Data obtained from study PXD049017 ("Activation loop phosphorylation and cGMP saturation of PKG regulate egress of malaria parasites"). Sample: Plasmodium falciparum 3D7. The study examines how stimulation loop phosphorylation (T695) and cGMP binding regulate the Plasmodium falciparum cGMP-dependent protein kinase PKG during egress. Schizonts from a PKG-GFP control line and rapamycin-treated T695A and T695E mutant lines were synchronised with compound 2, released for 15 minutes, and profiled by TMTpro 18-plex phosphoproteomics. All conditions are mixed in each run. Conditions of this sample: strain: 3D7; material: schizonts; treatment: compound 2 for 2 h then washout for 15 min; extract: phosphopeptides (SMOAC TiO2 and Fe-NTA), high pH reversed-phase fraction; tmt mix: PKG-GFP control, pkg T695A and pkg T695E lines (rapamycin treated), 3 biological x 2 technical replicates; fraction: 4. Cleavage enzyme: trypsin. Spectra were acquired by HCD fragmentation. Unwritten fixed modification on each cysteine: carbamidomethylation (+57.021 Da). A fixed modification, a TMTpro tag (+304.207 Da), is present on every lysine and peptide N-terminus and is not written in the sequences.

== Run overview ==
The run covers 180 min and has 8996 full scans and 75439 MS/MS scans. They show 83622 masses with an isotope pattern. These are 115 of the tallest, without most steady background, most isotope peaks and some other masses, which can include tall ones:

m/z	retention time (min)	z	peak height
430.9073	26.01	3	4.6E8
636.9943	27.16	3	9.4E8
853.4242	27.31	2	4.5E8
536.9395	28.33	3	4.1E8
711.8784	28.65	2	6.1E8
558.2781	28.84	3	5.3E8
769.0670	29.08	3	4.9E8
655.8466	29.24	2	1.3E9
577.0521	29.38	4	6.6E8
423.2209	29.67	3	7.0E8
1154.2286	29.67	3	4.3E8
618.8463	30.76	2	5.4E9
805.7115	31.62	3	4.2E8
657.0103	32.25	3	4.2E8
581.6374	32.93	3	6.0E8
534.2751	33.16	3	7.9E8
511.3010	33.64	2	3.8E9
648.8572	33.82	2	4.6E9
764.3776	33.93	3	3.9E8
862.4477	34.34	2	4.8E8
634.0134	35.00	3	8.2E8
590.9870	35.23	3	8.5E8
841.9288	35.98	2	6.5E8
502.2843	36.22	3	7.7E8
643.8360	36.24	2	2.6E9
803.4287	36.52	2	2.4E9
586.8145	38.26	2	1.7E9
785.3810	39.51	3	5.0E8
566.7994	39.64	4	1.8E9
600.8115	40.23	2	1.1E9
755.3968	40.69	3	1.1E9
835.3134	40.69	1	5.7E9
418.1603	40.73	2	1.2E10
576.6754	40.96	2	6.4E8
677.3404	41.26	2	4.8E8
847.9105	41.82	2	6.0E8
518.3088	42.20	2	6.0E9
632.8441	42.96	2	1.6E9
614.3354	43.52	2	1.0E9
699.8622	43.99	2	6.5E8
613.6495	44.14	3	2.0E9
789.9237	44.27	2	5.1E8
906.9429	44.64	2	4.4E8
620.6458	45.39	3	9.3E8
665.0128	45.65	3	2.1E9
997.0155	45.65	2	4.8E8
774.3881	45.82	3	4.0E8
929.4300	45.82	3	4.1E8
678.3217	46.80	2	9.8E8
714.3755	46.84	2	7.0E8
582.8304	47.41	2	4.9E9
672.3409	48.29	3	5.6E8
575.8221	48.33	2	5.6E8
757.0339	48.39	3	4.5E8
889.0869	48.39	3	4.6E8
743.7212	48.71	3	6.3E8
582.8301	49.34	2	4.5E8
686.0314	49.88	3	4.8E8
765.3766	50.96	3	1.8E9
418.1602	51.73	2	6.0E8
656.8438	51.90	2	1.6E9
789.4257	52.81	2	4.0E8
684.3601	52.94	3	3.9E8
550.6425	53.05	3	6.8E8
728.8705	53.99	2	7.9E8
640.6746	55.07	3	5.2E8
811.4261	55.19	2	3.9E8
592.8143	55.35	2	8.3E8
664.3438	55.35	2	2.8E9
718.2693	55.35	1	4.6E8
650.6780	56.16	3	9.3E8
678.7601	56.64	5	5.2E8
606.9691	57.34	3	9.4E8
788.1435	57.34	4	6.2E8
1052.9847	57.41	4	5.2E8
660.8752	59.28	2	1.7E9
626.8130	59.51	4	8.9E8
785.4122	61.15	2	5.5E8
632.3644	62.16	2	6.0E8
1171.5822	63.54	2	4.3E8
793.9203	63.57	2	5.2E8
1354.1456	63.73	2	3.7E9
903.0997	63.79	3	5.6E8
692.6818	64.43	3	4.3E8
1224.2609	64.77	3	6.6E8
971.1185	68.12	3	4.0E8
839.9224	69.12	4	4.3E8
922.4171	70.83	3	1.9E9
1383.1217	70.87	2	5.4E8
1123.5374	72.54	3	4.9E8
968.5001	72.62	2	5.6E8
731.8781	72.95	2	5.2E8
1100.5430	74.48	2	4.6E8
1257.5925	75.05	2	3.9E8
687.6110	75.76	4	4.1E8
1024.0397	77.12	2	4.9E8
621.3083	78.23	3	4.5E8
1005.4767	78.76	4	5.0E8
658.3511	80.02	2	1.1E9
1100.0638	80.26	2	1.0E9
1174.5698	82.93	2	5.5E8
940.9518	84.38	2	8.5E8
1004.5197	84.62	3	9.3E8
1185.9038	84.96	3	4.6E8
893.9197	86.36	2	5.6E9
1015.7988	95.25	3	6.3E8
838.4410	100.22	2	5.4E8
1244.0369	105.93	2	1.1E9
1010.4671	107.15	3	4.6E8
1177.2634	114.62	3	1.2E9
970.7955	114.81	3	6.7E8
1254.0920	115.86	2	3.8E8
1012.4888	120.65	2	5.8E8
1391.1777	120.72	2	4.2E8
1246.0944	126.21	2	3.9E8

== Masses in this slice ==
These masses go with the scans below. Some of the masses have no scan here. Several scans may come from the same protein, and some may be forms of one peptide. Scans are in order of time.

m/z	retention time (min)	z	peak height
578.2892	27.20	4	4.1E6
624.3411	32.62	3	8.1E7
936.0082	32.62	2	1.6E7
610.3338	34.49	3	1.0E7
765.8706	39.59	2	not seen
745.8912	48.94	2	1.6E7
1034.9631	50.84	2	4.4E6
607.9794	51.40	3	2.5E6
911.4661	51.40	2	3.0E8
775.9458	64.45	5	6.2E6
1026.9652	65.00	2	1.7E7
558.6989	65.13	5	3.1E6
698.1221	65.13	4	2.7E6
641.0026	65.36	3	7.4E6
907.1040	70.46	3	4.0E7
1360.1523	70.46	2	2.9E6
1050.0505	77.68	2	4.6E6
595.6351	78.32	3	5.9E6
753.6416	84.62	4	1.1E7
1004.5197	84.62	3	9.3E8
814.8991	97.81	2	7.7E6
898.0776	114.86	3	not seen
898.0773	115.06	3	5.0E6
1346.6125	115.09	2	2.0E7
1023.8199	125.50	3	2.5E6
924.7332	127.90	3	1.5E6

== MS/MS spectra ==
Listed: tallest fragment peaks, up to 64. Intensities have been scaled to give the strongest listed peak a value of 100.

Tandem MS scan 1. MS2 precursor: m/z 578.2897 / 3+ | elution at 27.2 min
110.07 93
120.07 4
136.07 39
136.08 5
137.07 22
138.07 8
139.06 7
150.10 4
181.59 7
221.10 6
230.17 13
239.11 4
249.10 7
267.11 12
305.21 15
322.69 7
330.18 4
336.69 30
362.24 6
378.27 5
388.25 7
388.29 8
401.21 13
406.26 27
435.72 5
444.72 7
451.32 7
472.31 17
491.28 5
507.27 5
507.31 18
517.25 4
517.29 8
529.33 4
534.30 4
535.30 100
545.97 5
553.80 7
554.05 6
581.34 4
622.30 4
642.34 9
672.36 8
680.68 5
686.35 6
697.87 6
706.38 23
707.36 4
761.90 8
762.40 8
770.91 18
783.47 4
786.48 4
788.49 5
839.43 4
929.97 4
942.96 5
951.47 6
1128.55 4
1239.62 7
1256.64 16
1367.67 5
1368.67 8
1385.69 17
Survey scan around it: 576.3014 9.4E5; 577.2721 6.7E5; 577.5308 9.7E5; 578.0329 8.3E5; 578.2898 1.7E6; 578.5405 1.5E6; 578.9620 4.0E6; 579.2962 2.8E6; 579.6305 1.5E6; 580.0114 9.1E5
Call: unknown

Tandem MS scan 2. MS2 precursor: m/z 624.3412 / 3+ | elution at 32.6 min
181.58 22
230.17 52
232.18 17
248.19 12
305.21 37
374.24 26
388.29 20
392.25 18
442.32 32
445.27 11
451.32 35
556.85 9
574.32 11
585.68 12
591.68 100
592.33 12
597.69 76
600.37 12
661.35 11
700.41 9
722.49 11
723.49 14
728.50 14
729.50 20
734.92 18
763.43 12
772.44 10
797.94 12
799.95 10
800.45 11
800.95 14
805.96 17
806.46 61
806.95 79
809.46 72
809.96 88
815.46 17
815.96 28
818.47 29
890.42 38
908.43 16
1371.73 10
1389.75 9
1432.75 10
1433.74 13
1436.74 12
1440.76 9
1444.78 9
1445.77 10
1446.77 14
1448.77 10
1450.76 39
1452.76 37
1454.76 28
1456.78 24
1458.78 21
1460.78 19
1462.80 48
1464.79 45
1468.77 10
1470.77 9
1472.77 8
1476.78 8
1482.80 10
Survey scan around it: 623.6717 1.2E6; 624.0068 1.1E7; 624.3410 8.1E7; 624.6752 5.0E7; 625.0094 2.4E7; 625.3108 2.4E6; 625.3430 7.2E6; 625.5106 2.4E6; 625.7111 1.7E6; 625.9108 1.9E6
Call: SAES[+79.9663]NDKK (0.65); else S[+79.9663]AESNDKK (0.30)
The peaks do not settle the modification site.
Protein: Uncharacterized protein (PF3D7_1445700, Q8IL16)
Peak annotations for the leading candidate: {"whole tag": 305.21, "b1": 392.25, "y2++": 442.32, "b2-H2O": 445.27, "y1": 451.32, "y4++": 556.85, "b3-H2O": 574.32, "parent-H3PO4+++": 591.68, "b3": 592.33, "b4-H3PO4": 661.35, "b6-H3PO4": 890.42}

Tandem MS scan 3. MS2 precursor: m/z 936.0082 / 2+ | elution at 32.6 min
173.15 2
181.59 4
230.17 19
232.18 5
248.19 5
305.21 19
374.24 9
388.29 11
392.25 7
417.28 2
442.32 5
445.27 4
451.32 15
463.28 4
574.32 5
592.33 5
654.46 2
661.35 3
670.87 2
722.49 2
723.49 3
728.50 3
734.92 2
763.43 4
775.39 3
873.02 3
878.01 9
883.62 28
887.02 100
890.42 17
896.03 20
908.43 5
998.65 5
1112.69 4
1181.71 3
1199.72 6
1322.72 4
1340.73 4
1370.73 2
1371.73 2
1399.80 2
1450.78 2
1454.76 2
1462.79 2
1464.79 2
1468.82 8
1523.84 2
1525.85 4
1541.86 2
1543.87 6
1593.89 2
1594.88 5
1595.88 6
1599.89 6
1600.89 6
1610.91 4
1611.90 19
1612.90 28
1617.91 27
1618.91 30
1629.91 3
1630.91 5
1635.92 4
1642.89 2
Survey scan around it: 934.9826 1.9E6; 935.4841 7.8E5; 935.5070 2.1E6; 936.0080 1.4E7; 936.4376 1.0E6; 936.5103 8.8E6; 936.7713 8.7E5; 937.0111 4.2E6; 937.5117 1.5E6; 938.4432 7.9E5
Call: SAES[+79.9663]NDKK (0.85); else S[+79.9663]AESNDKK (0.10)
The peaks do not settle the modification site.
Protein: Uncharacterized protein (PF3D7_1445700, Q8IL16)
Peak annotations for the leading candidate: {"whole tag": 305.21, "b1": 392.25, "b2-H2O": 445.27, "y1": 451.32, "b2": 463.28, "b3-H2O": 574.32, "b3": 592.33, "b4-H3PO4": 661.35, "b5-H3PO4": 775.39, "y2": 883.62, "parent-H3PO4++": 887.02, "b6-H3PO4": 890.42, "y3": 998.65, "y4": 1112.69, "y5-H3PO4": 1181.71, "b7-H3PO4": 1322.72}

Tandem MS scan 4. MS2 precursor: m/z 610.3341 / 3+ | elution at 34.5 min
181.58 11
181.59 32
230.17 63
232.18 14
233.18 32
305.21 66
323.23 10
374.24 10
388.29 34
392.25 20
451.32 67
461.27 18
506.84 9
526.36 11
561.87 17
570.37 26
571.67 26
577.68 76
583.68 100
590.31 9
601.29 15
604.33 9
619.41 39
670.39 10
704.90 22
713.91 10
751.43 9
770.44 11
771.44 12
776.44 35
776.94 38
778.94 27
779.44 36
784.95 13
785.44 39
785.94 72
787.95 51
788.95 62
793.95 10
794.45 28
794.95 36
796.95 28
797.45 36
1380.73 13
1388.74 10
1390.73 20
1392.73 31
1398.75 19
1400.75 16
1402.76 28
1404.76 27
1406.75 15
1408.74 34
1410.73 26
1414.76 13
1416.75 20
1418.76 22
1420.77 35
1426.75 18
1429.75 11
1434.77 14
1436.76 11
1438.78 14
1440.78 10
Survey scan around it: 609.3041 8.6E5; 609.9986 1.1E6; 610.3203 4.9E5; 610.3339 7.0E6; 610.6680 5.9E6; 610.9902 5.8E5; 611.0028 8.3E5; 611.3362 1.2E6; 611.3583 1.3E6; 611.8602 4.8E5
Call: SS[+79.9663]EEEKK (0.90)
Protein: Zinc finger protein, putative (PF3D7_0615600, C6KSZ7)
Peak annotations: {"whole tag": 305.21, "b1": 392.25, "y1": 451.32, "b2-H3PO4": 461.27, "y3++": 506.84, "parent-H3PO4+++": 577.68, "b3-H3PO4": 590.31, "parent-H2O+++": 604.33, "y6-H3PO4++": 670.39}

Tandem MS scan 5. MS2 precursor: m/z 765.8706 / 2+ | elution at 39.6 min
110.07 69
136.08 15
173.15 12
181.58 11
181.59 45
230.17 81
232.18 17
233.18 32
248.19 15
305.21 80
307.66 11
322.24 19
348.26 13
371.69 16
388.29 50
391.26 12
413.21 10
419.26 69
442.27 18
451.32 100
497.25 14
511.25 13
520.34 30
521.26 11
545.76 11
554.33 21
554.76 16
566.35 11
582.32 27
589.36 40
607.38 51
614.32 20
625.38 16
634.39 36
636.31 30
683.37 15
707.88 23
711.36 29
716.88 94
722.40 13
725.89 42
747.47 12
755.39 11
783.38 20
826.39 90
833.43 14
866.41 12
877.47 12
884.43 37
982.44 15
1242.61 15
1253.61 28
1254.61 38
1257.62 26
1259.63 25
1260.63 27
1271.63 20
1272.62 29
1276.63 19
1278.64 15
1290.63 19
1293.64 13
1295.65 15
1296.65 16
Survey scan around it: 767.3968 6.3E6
Call: NYEDSS[+79.9663]K (0.95)
Protein: Uncharacterized protein (PF3D7_1445700, Q8IL16)
Peak annotations: {"immonium Y": 136.08, "whole tag": 305.21, "a1": 391.26, "b1": 419.26, "y1": 451.32, "y2-H3PO4": 520.34, "a2": 554.33, "b2": 582.32, "y3-H3PO4": 607.38, "a3": 683.37, "b3": 711.36, "parent-H3PO4++": 716.88, "y4-H3PO4": 722.40, "b4": 826.39, "b6-H3PO4": 982.44}

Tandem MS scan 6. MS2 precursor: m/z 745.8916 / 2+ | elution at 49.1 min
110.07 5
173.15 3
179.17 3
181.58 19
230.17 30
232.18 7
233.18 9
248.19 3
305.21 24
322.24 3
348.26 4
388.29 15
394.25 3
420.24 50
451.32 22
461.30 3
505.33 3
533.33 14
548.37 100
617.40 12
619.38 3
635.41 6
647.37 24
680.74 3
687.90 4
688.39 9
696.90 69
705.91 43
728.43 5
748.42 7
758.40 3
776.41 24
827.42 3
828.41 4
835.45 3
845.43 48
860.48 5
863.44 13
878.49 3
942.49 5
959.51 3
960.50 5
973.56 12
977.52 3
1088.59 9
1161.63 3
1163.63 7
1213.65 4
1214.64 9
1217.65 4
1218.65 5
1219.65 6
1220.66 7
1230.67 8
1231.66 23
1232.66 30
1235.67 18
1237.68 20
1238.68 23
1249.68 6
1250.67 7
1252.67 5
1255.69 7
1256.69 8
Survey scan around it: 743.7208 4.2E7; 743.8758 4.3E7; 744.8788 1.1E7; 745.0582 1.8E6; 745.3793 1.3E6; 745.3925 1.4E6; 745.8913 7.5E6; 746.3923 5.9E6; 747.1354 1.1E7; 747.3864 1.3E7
Call: DLNES[+79.9663]PK (0.99)
Protein: Uncharacterized protein (PF3D7_1445700, Q8IL16)
Peak annotations: {"whole tag": 305.21, "b1": 420.24, "y1": 451.32, "a2": 505.33, "b2": 533.33, "y2": 548.37, "y3-H3PO4": 617.40, "a3": 619.38, "b3": 647.37, "parent-H3PO4++": 696.90, "a4": 748.42, "b4-H2O": 758.40, "b4": 776.41, "b5-H3PO4": 845.43, "y5-H3PO4": 860.48, "b6-H3PO4": 942.49, "y6-H3PO4": 973.56}

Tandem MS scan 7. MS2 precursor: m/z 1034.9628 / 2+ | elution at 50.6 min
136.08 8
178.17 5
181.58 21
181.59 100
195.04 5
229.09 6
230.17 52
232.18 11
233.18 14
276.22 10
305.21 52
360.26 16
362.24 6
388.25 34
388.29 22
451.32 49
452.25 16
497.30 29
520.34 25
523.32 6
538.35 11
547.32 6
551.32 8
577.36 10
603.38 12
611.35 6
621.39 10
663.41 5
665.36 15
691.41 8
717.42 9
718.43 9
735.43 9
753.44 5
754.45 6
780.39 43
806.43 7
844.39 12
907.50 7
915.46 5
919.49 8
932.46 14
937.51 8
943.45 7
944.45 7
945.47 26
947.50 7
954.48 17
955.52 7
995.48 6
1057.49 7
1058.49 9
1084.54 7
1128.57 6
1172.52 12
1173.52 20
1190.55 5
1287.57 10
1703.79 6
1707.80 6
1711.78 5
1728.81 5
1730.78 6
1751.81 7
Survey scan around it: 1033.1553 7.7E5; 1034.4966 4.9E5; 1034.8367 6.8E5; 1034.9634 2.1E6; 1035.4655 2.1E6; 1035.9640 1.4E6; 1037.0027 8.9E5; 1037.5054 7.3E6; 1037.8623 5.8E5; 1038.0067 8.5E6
Call: M[+15.9949]YNDYNDNTS[+79.9663]K (0.35); else M[+15.9949]YNDY[+79.9663]NDNTSK (0.30); else M[+15.9949]YNDYNDNT[+79.9663]SK (0.25)
The peaks do not settle the modification site.
Protein: Uncharacterized protein (PF3D7_1445700, Q8IL16)
Peak annotations for the leading candidate: {"immonium Y": 136.08, "whole tag": 305.21, "y1": 451.32, "b1": 452.25, "y2-H3PO4": 520.34, "b2-CH4SO": 551.32, "y3-H3PO4": 621.39, "b3-CH4SO": 665.36, "y4-H3PO4": 735.43, "b4-CH4SO": 780.39, "b4": 844.39, "b5-CH4SO": 943.45, "b5-CH4SO isotope": 944.45, "b6-CH4SO": 1057.49, "b6-CH4SO isotope": 1058.49, "b7-CH4SO": 1172.52}

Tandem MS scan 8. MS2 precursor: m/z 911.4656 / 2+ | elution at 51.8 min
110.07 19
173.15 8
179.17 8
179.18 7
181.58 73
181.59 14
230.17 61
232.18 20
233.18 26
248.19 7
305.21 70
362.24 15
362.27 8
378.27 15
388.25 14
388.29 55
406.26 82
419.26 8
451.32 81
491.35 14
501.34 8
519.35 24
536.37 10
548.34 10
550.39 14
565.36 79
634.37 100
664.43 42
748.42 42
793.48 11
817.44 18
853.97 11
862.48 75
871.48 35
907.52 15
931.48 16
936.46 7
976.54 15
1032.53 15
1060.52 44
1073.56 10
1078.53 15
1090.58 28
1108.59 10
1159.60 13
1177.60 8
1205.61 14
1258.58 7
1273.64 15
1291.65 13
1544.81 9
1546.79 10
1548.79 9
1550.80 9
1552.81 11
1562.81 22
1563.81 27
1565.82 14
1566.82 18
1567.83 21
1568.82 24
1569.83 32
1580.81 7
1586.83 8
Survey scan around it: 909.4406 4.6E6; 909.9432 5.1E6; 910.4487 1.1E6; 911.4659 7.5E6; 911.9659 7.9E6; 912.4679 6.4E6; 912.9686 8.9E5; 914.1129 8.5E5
Call: TIDNS[+79.9663]NEVNK (0.99)
Protein: Uncharacterized protein (PF3D7_1445700, Q8IL16)
Peak annotations: {"whole tag": 305.21, "a1": 378.27, "b1": 406.26, "y1": 451.32, "a2": 491.35, "b2-H2O": 501.34, "b2": 519.35, "y2-NH3": 548.34, "y2": 565.36, "b3": 634.37, "y3": 664.43, "b4": 748.42, "y4": 793.48, "b5-H3PO4": 817.44, "parent-H3PO4++": 862.48, "y5": 907.52, "b6-H3PO4": 931.48, "y6-H3PO4": 976.54, "b7-H3PO4": 1060.52, "y7-H3PO4": 1090.58, "b8-H3PO4": 1159.60, "y8-H3PO4": 1205.61, "b9-H3PO4": 1273.64}

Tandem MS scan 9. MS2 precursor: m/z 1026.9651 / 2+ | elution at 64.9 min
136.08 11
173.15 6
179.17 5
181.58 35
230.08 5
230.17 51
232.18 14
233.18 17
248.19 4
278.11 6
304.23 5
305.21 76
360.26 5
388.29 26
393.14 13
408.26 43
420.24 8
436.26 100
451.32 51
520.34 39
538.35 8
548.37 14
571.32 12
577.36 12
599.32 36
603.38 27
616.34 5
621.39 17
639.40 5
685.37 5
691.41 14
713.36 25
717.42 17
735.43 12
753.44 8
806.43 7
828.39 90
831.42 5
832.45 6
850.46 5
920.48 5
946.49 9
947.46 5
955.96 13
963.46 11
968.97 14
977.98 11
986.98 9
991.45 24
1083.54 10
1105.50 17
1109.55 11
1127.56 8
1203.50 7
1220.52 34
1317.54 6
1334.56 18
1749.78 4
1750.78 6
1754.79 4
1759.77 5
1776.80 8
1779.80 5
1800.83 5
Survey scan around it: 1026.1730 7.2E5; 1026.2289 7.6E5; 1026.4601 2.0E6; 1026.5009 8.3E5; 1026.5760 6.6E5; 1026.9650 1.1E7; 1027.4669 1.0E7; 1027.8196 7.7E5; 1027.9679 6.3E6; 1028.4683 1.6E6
Call: MYNDYNDNTS[+79.9663]K (0.85); else MYNDYNDNT[+79.9663]SK (0.15)
The peaks do not settle the modification site.
Protein: Uncharacterized protein (PF3D7_1445700, Q8IL16)
Peak annotations for the leading candidate: {"immonium Y": 136.08, "int ND": 230.08, "int YN": 278.11, "whole tag": 305.21, "int YND": 393.14, "a1": 408.26, "b1": 436.26, "y1": 451.32, "y2-H3PO4": 520.34, "a2": 571.32, "b2": 599.32, "y3-H3PO4": 621.39, "a3": 685.37, "b3": 713.36, "y4-H3PO4": 735.43, "b4": 828.39, "y5-H3PO4": 850.46, "a5": 963.46, "parent-H3PO4++": 977.98, "b5": 991.45, "b6": 1105.50, "y7-H3PO4": 1127.56, "b7-NH3": 1203.50, "b7": 1220.52, "b8-NH3": 1317.54, "b8": 1334.56}

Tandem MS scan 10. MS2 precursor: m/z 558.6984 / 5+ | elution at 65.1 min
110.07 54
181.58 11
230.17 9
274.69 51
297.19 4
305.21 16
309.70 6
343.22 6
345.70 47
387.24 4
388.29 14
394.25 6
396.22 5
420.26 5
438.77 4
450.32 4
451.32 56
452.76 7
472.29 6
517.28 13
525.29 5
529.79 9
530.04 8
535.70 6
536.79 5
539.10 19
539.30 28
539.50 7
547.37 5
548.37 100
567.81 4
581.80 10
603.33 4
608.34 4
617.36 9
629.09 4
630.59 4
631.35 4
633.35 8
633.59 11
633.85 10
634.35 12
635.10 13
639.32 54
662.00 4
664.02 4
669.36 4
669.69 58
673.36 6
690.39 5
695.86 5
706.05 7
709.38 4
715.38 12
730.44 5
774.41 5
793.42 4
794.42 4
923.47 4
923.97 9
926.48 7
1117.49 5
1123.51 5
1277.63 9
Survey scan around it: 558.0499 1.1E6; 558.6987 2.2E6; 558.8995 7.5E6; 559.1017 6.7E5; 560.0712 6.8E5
Call: RNDTLEEDLKS[+79.9663]DHPK (0.99)
Protein: Uncharacterized protein (PF3D7_1445700, Q8IL16)
Peak annotations: {"immonium H": 110.07, "y2++": 274.69, "whole tag": 305.21, "y3++": 343.22, "b3++": 345.70, "b4++": 396.22, "y1": 451.32, "b5++": 452.76, "b6++": 517.28, "parent-H3PO4^5": 539.10, "parent-H3PO4^5 isotope": 539.30, "parent-H3PO4^5 2nd isotope": 539.50, "y2": 548.37, "b7++": 581.80, "b10+++": 608.34, "b8++": 639.32, "b3-NH3": 673.36, "b3": 690.39, "b9++": 695.86, "b4-NH3": 774.41, "b8": 1277.63}

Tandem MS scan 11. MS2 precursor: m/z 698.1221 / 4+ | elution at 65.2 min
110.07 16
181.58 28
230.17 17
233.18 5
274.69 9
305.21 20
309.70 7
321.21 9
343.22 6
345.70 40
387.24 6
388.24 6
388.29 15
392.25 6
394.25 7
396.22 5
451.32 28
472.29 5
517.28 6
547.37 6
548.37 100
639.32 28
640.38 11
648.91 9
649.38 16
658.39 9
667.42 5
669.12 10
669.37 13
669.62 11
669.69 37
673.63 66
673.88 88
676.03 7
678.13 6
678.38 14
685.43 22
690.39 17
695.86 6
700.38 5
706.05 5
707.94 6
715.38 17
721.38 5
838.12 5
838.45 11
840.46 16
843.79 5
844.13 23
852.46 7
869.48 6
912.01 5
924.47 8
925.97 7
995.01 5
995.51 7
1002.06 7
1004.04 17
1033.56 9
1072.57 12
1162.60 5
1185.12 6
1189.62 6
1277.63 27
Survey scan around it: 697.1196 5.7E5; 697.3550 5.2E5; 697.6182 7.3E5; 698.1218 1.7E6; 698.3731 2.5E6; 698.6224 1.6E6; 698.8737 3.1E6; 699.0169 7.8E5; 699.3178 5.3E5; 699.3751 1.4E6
The same neutral mass as scan 10, at another charge and at about the same time. Recurring here: scan 10's b6++, b8, b8++, b9++, y1, y2, y2++ and y3++.
Call: RNDTLEEDLKS[+79.9663]DHPK (0.99)
Protein: Uncharacterized protein (PF3D7_1445700, Q8IL16)
Peak annotations: {"immonium H": 110.07, "y2++": 274.69, "whole tag": 305.21, "y3++": 343.22, "b3++": 345.70, "b4++": 396.22, "y1": 451.32, "b6++": 517.28, "a2": 547.37, "y2": 548.37, "b8++": 639.32, "y3-H2O": 667.42, "parent-H3PO4++++": 673.63, "parent-H3PO4++++ isotope": 673.88, "y3": 685.43, "b3": 690.39, "b9++": 695.86, "y6++": 700.38, "y7-H3PO4++": 707.94, "y5-H3PO4": 869.48, "b10++": 912.01, "b11++": 995.51, "b12-H3PO4++": 1004.04, "b6": 1033.56, "b13-H3PO4++": 1072.57, "b7": 1162.60, "b8": 1277.63}

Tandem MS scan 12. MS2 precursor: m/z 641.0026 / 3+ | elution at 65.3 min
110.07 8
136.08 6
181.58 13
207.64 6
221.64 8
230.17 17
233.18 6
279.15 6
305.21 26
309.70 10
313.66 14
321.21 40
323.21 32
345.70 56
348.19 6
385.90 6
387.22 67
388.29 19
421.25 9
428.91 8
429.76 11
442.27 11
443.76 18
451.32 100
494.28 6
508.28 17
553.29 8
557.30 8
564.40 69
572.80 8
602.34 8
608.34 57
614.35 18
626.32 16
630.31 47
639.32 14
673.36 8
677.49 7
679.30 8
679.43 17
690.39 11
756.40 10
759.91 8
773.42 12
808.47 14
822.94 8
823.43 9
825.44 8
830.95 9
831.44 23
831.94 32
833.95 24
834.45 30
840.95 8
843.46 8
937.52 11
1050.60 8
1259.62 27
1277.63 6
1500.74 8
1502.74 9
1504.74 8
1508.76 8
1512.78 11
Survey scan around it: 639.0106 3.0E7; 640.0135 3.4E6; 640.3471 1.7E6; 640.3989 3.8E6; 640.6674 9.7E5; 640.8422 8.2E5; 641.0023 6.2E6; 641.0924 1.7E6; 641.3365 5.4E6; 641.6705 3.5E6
Compared with scan 10, this peptide measures about 868.47 Da lighter. Recurring here: scan 10's b3, b3++ and y1.
Call: RNDT[+79.9663]LEEDLK (0.99)
Protein: Uncharacterized protein (PF3D7_1445700, Q8IL16)
Peak annotations: {"whole tag": 305.21, "b3++": 345.70, "b4-H3PO4++": 387.22, "b5-H3PO4++": 443.76, "y1": 451.32, "b6-H3PO4++": 508.28, "y2": 564.40, "b7-H3PO4++": 572.80, "parent-H3PO4+++": 608.34, "b8-H3PO4++": 630.31, "b3-NH3": 673.36, "b8++": 679.30, "y3": 679.43, "b3": 690.39, "b4-H3PO4": 773.42, "y4": 808.47, "y5": 937.52, "y6": 1050.60, "b8-H3PO4": 1259.62}

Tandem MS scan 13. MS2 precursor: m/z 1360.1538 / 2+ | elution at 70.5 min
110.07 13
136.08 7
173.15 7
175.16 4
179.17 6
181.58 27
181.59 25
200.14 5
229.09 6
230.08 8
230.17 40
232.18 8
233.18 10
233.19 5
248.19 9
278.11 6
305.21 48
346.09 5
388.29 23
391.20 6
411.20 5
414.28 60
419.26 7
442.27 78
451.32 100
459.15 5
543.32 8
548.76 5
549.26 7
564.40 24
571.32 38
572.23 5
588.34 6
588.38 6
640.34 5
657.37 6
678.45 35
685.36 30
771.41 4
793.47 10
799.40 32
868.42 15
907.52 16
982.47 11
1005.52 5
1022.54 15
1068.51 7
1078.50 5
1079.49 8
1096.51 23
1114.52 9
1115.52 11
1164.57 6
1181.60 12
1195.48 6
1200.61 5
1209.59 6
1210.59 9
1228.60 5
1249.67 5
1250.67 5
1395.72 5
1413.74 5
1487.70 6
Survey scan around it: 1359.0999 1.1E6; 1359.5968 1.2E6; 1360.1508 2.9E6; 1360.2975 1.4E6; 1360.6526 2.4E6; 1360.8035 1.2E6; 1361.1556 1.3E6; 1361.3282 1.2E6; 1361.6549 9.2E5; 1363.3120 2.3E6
Call: HENNS[+79.9663]NNIYNIDNDNIK (0.95)
Protein: Zinc finger protein, putative (PF3D7_0615600, C6KSZ7)
Peak annotations: {"immonium H": 110.07, "immonium Y": 136.08, "int NN": 229.09, "int DN": 230.08, "int YN": 278.11, "whole tag": 305.21, "int NIY": 391.20, "a1": 414.28, "b1": 442.27, "y1": 451.32, "int DNDN": 459.15, "a2": 543.32, "y2": 564.40, "b2": 571.32, "a3": 657.37, "y3": 678.45, "b3": 685.36, "a4": 771.41, "y4": 793.47, "b4": 799.40, "b5-H3PO4": 868.42, "y5": 907.52, "b6-H3PO4": 982.47, "y6-NH3": 1005.52, "y6": 1022.54, "b7-H3PO4": 1096.51, "b8-H3PO4": 1209.59, "b8-H3PO4 isotope": 1210.59, "y8": 1249.67, "y8 isotope": 1250.67}

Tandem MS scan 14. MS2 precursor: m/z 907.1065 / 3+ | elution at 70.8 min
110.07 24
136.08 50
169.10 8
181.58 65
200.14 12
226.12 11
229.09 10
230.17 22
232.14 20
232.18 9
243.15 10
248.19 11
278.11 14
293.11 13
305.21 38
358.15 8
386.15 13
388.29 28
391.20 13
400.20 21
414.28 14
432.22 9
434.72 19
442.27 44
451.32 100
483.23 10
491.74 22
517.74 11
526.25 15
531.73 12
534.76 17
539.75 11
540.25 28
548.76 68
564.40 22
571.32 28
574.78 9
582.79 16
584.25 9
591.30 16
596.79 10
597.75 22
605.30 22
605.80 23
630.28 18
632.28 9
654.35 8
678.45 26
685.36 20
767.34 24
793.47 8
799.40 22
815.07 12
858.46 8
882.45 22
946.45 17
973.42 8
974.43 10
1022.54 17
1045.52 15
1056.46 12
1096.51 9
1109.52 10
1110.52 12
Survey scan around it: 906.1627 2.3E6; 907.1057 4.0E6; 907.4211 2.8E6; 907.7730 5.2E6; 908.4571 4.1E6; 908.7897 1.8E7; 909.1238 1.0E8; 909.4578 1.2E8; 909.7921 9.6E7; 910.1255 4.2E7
The same neutral mass as scan 13, in a different charge state and at about the same time. Recurring here: scan 13's b2, b3, b4, y1, y2, y3, y4 and y6.
Call: HENNS[+79.9663]NNIYNIDNDNIK (0.99)
Protein: Zinc finger protein, putative (PF3D7_0615600, C6KSZ7)
Peak annotations: {"immonium H": 110.07, "immonium Y": 136.08, "int NN": 229.09, "int YN": 278.11, "whole tag": 305.21, "b4-H2O++": 391.20, "b4++": 400.20, "a1": 414.28, "b5-H3PO4++": 434.72, "b1": 442.27, "y1": 451.32, "b6-H3PO4++": 491.74, "b7-H3PO4++": 548.76, "y2": 564.40, "b2": 571.32, "b7++": 597.75, "b8-H3PO4++": 605.30, "b8-H3PO4++ isotope": 605.80, "y3": 678.45, "b3": 685.36, "y4": 793.47, "b4": 799.40, "y6": 1022.54, "b7-H3PO4": 1096.51}

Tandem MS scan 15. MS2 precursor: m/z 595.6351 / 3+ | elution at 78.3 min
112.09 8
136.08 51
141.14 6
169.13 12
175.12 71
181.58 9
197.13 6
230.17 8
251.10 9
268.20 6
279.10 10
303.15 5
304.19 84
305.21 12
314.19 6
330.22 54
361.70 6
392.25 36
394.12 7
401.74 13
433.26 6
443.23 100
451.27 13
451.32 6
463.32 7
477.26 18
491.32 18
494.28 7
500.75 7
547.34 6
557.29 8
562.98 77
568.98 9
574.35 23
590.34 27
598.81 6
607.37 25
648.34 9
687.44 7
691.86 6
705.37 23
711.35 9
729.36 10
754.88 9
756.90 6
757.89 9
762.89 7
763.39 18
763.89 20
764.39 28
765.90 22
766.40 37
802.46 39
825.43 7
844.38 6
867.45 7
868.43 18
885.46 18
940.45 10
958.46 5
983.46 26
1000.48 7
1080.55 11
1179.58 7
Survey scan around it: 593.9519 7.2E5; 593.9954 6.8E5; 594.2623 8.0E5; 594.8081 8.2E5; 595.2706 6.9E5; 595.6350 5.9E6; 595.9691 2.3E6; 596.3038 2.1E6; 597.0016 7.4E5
Call: SVT[+79.9663]IDYDLYRR (0.99)
Protein: Uncharacterized protein (PF3D7_1445700, Q8IL16)
Peak annotations: {"immonium R-NH3": 112.09, "immonium Y": 136.08, "y1": 175.12, "int DY-CO": 251.10, "int DY": 279.10, "y4++": 304.19, "whole tag": 305.21, "y2-NH3": 314.19, "y5++": 361.70, "b1": 392.25, "int DYD": 394.12, "int LYR": 433.26, "y6++": 443.23, "a2": 463.32, "y3-NH3": 477.26, "b2": 491.32, "y3": 494.28, "y7++": 500.75, "y8++": 557.29, "parent-H3PO4+++": 562.98, "b3-H3PO4": 574.35, "y4-NH3": 590.34, "y9-H3PO4++": 598.81, "y4": 607.37, "y10-H3PO4++": 648.34, "b4-H3PO4": 687.44, "y5-NH3": 705.37, "b10-H3PO4++": 756.90, "b5-H3PO4": 802.46, "y6-H2O": 867.45, "y6-NH3": 868.43, "y6": 885.46, "y7-NH3": 983.46, "y7": 1000.48, "b7-H3PO4": 1080.55}

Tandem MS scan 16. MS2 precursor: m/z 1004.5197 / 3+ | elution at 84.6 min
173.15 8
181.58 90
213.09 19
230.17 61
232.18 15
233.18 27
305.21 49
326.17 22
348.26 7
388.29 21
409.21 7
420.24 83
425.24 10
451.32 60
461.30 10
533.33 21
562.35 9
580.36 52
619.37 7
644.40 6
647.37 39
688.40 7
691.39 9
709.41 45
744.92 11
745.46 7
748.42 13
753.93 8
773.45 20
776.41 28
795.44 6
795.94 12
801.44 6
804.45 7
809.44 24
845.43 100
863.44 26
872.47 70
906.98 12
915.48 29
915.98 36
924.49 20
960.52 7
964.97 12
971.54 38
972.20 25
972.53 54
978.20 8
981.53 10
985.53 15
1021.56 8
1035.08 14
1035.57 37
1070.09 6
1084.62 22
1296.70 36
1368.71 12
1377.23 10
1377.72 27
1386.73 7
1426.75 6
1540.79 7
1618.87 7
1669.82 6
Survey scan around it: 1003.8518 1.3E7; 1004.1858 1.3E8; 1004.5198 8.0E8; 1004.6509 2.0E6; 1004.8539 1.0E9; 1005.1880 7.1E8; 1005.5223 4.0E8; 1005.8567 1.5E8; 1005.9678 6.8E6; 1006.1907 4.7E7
Against scan 6, the neutral mass is about 1520.77 Da heavier. Recurring here: that scan's b1, b2, b3, b4 and y1.
Call: DLNES[+79.9663]PKNEPDIVYEEK (0.99)
Protein: Uncharacterized protein (PF3D7_1445700, Q8IL16)
Peak annotations: {"int PD": 213.09, "whole tag": 305.21, "int PDI": 326.17, "b1": 420.24, "int PDIV": 425.24, "y1": 451.32, "b2": 533.33, "y2-H2O": 562.35, "y2": 580.36, "a3": 619.37, "int PKN": 644.40, "b3": 647.37, "y3-H2O": 691.39, "y3": 709.41, "b8-H3PO4++": 744.92, "a4": 748.42, "int PKNE": 773.45, "b4": 776.41, "b9-H3PO4++": 809.44, "b5-H3PO4": 845.43, "y4": 872.47, "b11-H3PO4++": 915.48, "b11-H3PO4++ isotope": 915.98, "y5": 971.54, "int PKNEPD": 985.53, "b13-H3PO4++": 1021.56, "y12++": 1035.08, "y6": 1084.62, "y8": 1296.70}

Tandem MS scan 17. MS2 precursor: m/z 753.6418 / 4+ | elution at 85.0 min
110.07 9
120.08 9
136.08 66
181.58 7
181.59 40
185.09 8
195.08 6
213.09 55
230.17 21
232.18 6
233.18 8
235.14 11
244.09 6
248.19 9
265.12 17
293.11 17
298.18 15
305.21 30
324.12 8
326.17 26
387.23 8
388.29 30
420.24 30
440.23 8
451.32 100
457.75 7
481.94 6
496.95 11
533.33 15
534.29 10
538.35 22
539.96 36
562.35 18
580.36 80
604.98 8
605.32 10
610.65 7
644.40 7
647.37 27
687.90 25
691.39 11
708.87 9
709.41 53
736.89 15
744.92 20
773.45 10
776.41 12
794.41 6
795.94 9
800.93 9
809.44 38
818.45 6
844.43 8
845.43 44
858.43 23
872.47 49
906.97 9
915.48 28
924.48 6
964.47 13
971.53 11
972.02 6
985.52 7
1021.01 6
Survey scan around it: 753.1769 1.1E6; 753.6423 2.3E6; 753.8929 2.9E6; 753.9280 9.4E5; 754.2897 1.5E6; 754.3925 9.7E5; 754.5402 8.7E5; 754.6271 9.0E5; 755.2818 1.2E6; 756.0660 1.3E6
The same neutral mass as scan 16, in a different charge state and at about the same time. Recurring here: that scan's b2, b3, b4, y1, y2, y3, y4 and y5.
Call: DLNES[+79.9663]PKNEPDIVYEEK (0.99)
Protein: Uncharacterized protein (PF3D7_1445700, Q8IL16)
Peak annotations: {"immonium Y": 136.08, "int PD-CO": 185.09, "int PD": 213.09, "int NE": 244.09, "int YE-CO": 265.12, "int YE": 293.11, "whole tag": 305.21, "int PDI": 326.17, "b1": 420.24, "y1": 451.32, "b2": 533.33, "y2-H2O": 562.35, "y2": 580.36, "int PKN": 644.40, "b3": 647.37, "b7-H3PO4++": 687.90, "y3-H2O": 691.39, "y3": 709.41, "b7++": 736.89, "b8-H3PO4++": 744.92, "int PKNE": 773.45, "b4": 776.41, "b9-H3PO4++": 809.44, "b5-H3PO4": 845.43, "b9++": 858.43, "y4": 872.47, "b11-H3PO4++": 915.48, "b11++": 964.47, "y5": 971.53, "b12-H3PO4++": 972.02, "int PKNEPD": 985.52, "b12++": 1021.01}

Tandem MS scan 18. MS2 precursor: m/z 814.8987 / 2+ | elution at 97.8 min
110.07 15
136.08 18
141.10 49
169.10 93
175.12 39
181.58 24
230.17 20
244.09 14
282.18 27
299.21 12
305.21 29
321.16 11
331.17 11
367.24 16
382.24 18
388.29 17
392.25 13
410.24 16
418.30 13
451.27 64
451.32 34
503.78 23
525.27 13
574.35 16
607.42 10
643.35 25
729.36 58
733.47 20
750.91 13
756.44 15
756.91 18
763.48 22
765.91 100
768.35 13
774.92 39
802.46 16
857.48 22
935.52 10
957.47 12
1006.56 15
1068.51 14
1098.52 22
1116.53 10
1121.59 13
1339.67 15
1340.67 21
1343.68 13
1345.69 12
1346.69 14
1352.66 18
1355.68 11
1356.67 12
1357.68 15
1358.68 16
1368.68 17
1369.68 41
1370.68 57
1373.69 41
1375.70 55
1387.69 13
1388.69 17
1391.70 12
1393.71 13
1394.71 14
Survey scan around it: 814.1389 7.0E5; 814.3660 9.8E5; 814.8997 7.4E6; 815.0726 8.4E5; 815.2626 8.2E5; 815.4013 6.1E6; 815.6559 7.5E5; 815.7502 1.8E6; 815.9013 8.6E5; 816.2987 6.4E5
Relative to scan 15, the neutral mass is about 156.10 Da lighter. The peaks in common include scan 15's b1 and y1. Shifted by that mass: scan 15's y4 to 451.27 (y3 here), y6 to 729.36 (y5 here).
Call: SVT[+79.9663]IDYDLYR (0.98)
Protein: Uncharacterized protein (PF3D7_1445700, Q8IL16)
Peak annotations: {"immonium Y": 136.08, "y1": 175.12, "whole tag": 305.21, "y2-NH3": 321.16, "b1": 392.25, "y3": 451.27, "b3-H3PO4": 574.35, "y5": 729.36, "parent-H3PO4++": 765.91, "b5-H3PO4": 802.46, "y7": 957.47}

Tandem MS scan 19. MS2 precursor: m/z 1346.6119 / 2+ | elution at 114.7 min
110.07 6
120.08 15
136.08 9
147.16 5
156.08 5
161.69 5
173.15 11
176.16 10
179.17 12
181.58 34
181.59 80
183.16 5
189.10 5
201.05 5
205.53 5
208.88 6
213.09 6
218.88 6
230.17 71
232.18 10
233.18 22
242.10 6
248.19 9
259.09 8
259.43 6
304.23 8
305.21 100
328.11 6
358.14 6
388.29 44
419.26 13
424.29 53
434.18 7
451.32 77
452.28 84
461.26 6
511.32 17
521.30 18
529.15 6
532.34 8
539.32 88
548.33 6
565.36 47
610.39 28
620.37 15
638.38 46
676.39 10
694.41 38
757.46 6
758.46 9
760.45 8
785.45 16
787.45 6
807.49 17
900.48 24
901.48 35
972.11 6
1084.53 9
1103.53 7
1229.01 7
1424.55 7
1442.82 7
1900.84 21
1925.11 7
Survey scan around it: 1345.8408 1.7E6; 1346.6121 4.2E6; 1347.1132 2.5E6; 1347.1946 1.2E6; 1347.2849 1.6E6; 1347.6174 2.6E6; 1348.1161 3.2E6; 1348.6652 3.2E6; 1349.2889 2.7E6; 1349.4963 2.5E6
Call: FSVFDS[+79.9663]DDNSEEEIENK (0.90); else FSVFDSDDNS[+79.9663]EEEIENK (0.10)
The peaks do not settle the modification site.
Protein: Uncharacterized protein (PF3D7_1445700, Q8IL16)
Peak annotations for the leading candidate: {"immonium F": 120.08, "int EE": 259.09, "whole tag": 305.21, "a1": 424.29, "y1": 451.32, "b1": 452.28, "a2": 511.32, "b2-H2O": 521.30, "b2": 539.32, "y2-NH3": 548.33, "y2": 565.36, "a3": 610.39, "b3-H2O": 620.37, "b3": 638.38, "y3-H2O": 676.39, "y3": 694.41, "a4": 757.46, "b4": 785.45, "y4": 807.49, "b5": 900.48, "b7-H3PO4": 1084.53, "b14-H3PO4": 1900.84}

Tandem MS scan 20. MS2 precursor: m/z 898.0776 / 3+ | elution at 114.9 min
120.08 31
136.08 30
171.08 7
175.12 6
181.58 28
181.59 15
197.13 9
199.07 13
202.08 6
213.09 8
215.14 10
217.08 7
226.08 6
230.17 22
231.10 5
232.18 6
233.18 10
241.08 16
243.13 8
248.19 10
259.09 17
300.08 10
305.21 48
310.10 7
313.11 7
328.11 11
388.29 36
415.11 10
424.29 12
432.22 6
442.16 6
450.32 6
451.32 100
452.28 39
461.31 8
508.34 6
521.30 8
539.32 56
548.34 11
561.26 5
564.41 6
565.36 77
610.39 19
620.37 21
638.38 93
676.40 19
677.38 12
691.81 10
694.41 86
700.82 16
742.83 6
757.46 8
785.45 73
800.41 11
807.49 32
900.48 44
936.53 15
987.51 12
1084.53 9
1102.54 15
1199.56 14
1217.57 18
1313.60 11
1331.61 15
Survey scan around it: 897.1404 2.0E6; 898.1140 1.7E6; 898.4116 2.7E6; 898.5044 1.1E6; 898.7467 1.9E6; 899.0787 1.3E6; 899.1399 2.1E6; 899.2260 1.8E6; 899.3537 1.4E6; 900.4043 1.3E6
Same neutral mass as scan 19, in a different charge state and at about the same time. A modification may sit on another residue here, which would move the fragments between the two sites. The peaks in common include scan 19's b2, b3, b4, b5, y1, y2, y3 and y4.
Call: FSVFDSDDNS[+79.9663]EEEIENK (0.99)
Protein: Uncharacterized protein (PF3D7_1445700, Q8IL16)
Peak annotations: {"immonium F": 120.08, "int EI-CO": 215.14, "int EE-CO": 231.10, "int EE-H2O": 241.08, "int EI": 243.13, "int EE": 259.09, "whole tag": 305.21, "a1": 424.29, "y1": 451.32, "b1": 452.28, "b2-H2O": 521.30, "b2": 539.32, "y2-NH3": 548.34, "y2": 565.36, "a3": 610.39, "b3-H2O": 620.37, "b3": 638.38, "y3-H2O": 676.40, "y3-NH3": 677.38, "y3": 694.41, "a4": 757.46, "b4": 785.45, "y4": 807.49, "b5": 900.48, "y5": 936.53, "b6": 987.51, "b7-H2O": 1084.53, "b7": 1102.54, "b8-H2O": 1199.56, "b8": 1217.57, "b9-H2O": 1313.60, "b9": 1331.61}

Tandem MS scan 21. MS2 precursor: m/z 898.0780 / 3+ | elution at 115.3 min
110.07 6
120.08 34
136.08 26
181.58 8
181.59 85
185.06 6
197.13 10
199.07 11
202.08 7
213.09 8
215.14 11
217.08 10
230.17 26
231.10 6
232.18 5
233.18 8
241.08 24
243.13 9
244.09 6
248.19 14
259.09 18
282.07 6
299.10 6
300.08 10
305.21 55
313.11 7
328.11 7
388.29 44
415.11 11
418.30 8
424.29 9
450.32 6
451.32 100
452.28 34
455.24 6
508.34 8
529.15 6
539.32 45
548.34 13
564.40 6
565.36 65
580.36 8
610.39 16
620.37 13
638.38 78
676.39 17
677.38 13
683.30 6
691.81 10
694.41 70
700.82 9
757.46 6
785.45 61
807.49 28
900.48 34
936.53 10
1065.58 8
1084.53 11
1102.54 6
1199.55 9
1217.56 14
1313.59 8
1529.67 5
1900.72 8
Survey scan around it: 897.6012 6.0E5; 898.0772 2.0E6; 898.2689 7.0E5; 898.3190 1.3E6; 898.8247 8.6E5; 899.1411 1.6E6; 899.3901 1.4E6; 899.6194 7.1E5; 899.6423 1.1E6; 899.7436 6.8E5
The same precursor as scan 20 and at about the same time. The peaks in common include that scan's b5, b7, b8, y1, y2, y3, y4 and y5.
Call: FSVFDSDDNS[+79.9663]EEEIENK (0.90); else FSVFDS[+79.9663]DDNSEEEIENK (0.10)
The peaks do not settle the modification site.
Protein: Uncharacterized protein (PF3D7_1445700, Q8IL16)
Peak annotations for the leading candidate: {"immonium F": 120.08, "int EI-CO": 215.14, "int EE-CO": 231.10, "int EE-H2O": 241.08, "int EI": 243.13, "int EN": 244.09, "int EE": 259.09, "whole tag": 305.21, "a1": 424.29, "y1": 451.32, "b1": 452.28, "b2": 539.32, "y2-NH3": 548.34, "y2": 565.36, "a3": 610.39, "b3-H2O": 620.37, "b3": 638.38, "y3-H2O": 676.39, "y3-NH3": 677.38, "y3": 694.41, "a4": 757.46, "b4": 785.45, "y4": 807.49, "b5": 900.48, "y5": 936.53, "y6": 1065.58, "b7-H2O": 1084.53, "b7": 1102.54, "b8-H2O": 1199.55, "b8": 1217.56, "b9-H2O": 1313.59, "b11-H3PO4": 1529.67}

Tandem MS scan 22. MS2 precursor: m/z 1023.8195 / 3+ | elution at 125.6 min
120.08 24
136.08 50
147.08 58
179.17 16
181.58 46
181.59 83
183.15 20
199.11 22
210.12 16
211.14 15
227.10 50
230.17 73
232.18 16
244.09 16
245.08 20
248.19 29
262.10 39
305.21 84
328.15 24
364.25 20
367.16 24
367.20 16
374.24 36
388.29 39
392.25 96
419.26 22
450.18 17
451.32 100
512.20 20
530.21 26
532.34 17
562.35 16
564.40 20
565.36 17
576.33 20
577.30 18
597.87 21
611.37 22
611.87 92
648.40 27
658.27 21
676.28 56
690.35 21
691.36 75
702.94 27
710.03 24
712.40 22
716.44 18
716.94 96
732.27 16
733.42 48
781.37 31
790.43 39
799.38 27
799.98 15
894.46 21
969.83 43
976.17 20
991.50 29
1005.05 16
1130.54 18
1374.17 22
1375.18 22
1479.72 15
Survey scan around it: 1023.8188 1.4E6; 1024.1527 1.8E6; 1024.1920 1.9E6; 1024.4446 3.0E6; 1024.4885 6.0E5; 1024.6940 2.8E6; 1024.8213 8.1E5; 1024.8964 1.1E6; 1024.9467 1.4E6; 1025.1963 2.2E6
Call: no reliable match

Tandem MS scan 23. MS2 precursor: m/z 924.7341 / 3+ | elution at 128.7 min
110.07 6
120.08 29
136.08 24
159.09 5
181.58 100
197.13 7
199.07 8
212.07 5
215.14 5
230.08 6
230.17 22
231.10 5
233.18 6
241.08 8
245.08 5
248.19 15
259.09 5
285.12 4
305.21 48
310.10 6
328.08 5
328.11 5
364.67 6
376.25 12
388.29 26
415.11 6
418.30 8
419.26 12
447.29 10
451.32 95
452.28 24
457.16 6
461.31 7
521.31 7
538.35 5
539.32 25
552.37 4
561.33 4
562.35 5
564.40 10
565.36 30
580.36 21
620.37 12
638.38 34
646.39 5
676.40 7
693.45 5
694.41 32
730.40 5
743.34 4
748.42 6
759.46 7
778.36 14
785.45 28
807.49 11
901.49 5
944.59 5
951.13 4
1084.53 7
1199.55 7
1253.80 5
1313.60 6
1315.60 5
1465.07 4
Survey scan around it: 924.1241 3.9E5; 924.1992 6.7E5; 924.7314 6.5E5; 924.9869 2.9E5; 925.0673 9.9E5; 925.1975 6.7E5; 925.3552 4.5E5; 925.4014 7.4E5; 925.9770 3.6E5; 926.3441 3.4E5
Against scan 21, this peptide measures about 79.97 Da heavier. Shared peaks include that scan's b1, b2, b3, b4, y1, y2, y3 and y4.
Call: FSVFDS[+79.9663]DDNS[+79.9663]EEEIENK (0.99)
Protein: Uncharacterized protein (PF3D7_1445700, Q8IL16)
Peak annotations: {"immonium F": 120.08, "int DN": 230.08, "int EE-CO": 231.10, "int EE-H2O": 241.08, "int EE": 259.09, "whole tag": 305.21, "y1": 451.32, "b1": 452.28, "b2-H2O": 521.31, "b2": 539.32, "y2": 565.36, "b3-H2O": 620.37, "b3": 638.38, "y3-H2O": 676.40, "y3": 694.41, "b4": 785.45, "y4": 807.49, "b7-H3PO4": 1084.53, "b8-H3PO4": 1199.55, "b9-H3PO4": 1313.60}

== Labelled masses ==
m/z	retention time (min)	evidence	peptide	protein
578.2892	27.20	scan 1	unassigned	-
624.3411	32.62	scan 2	SAES[+79.9663]NDKK (site uncertain)	Uncharacterized protein (Q8IL16)
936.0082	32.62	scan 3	SAES[+79.9663]NDKK (site uncertain)	Uncharacterized protein (Q8IL16)
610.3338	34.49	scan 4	SS[+79.9663]EEEKK	Zinc finger protein, putative (C6KSZ7)
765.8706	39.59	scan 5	NYEDSS[+79.9663]K	Uncharacterized protein (Q8IL16)
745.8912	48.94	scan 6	DLNES[+79.9663]PK	Uncharacterized protein (Q8IL16)
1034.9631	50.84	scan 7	M[+15.9949]YNDYNDNTS[+79.9663]K (site uncertain)	Uncharacterized protein (Q8IL16)
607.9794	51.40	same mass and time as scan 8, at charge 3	TIDNS[+79.9663]NEVNK	Uncharacterized protein (Q8IL16)
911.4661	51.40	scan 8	TIDNS[+79.9663]NEVNK	Uncharacterized protein (Q8IL16)
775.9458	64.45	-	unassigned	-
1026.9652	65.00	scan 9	MYNDYNDNTS[+79.9663]K (site uncertain)	Uncharacterized protein (Q8IL16)
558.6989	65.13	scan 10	RNDTLEEDLKS[+79.9663]DHPK	Uncharacterized protein (Q8IL16)
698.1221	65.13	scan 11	RNDTLEEDLKS[+79.9663]DHPK	Uncharacterized protein (Q8IL16)
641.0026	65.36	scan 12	RNDT[+79.9663]LEEDLK	Uncharacterized protein (Q8IL16)
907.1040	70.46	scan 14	HENNS[+79.9663]NNIYNIDNDNIK	Zinc finger protein, putative (C6KSZ7)
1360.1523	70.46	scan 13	HENNS[+79.9663]NNIYNIDNDNIK	Zinc finger protein, putative (C6KSZ7)
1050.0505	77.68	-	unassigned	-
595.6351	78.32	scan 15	SVT[+79.9663]IDYDLYRR	Uncharacterized protein (Q8IL16)
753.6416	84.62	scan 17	DLNES[+79.9663]PKNEPDIVYEEK	Uncharacterized protein (Q8IL16)
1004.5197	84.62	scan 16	DLNES[+79.9663]PKNEPDIVYEEK	Uncharacterized protein (Q8IL16)
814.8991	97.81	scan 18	SVT[+79.9663]IDYDLYR	Uncharacterized protein (Q8IL16)
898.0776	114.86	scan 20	FSVFDSDDNS[+79.9663]EEEIENK	Uncharacterized protein (Q8IL16)
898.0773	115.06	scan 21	FSVFDSDDNS[+79.9663]EEEIENK (site uncertain)	Uncharacterized protein (Q8IL16)
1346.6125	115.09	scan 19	FSVFDS[+79.9663]DDNSEEEIENK (site uncertain)	Uncharacterized protein (Q8IL16)
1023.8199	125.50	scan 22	unassigned	-
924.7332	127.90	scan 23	FSVFDS[+79.9663]DDNS[+79.9663]EEEIENK	Uncharacterized protein (Q8IL16)

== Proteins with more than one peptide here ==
- Scans 2, 3, 5, 6, 7, 8, 9, 10, 11, 12, 15, 16, 17, 18, 19, 20, 21 and 23: 11 peptides of Uncharacterized protein (PF3D7_1445700, Q8IL16). These scans cover residues 15-58, 174-184, 200-206, 213-223, 234-241 and 263-277 of its 351 residues.
- Scans 4, 13 and 14: 2 peptides of Zinc finger protein, putative (PF3D7_0615600, C6KSZ7). These scans cover residues 171-177 and 2184-2200 of its 2528 residues.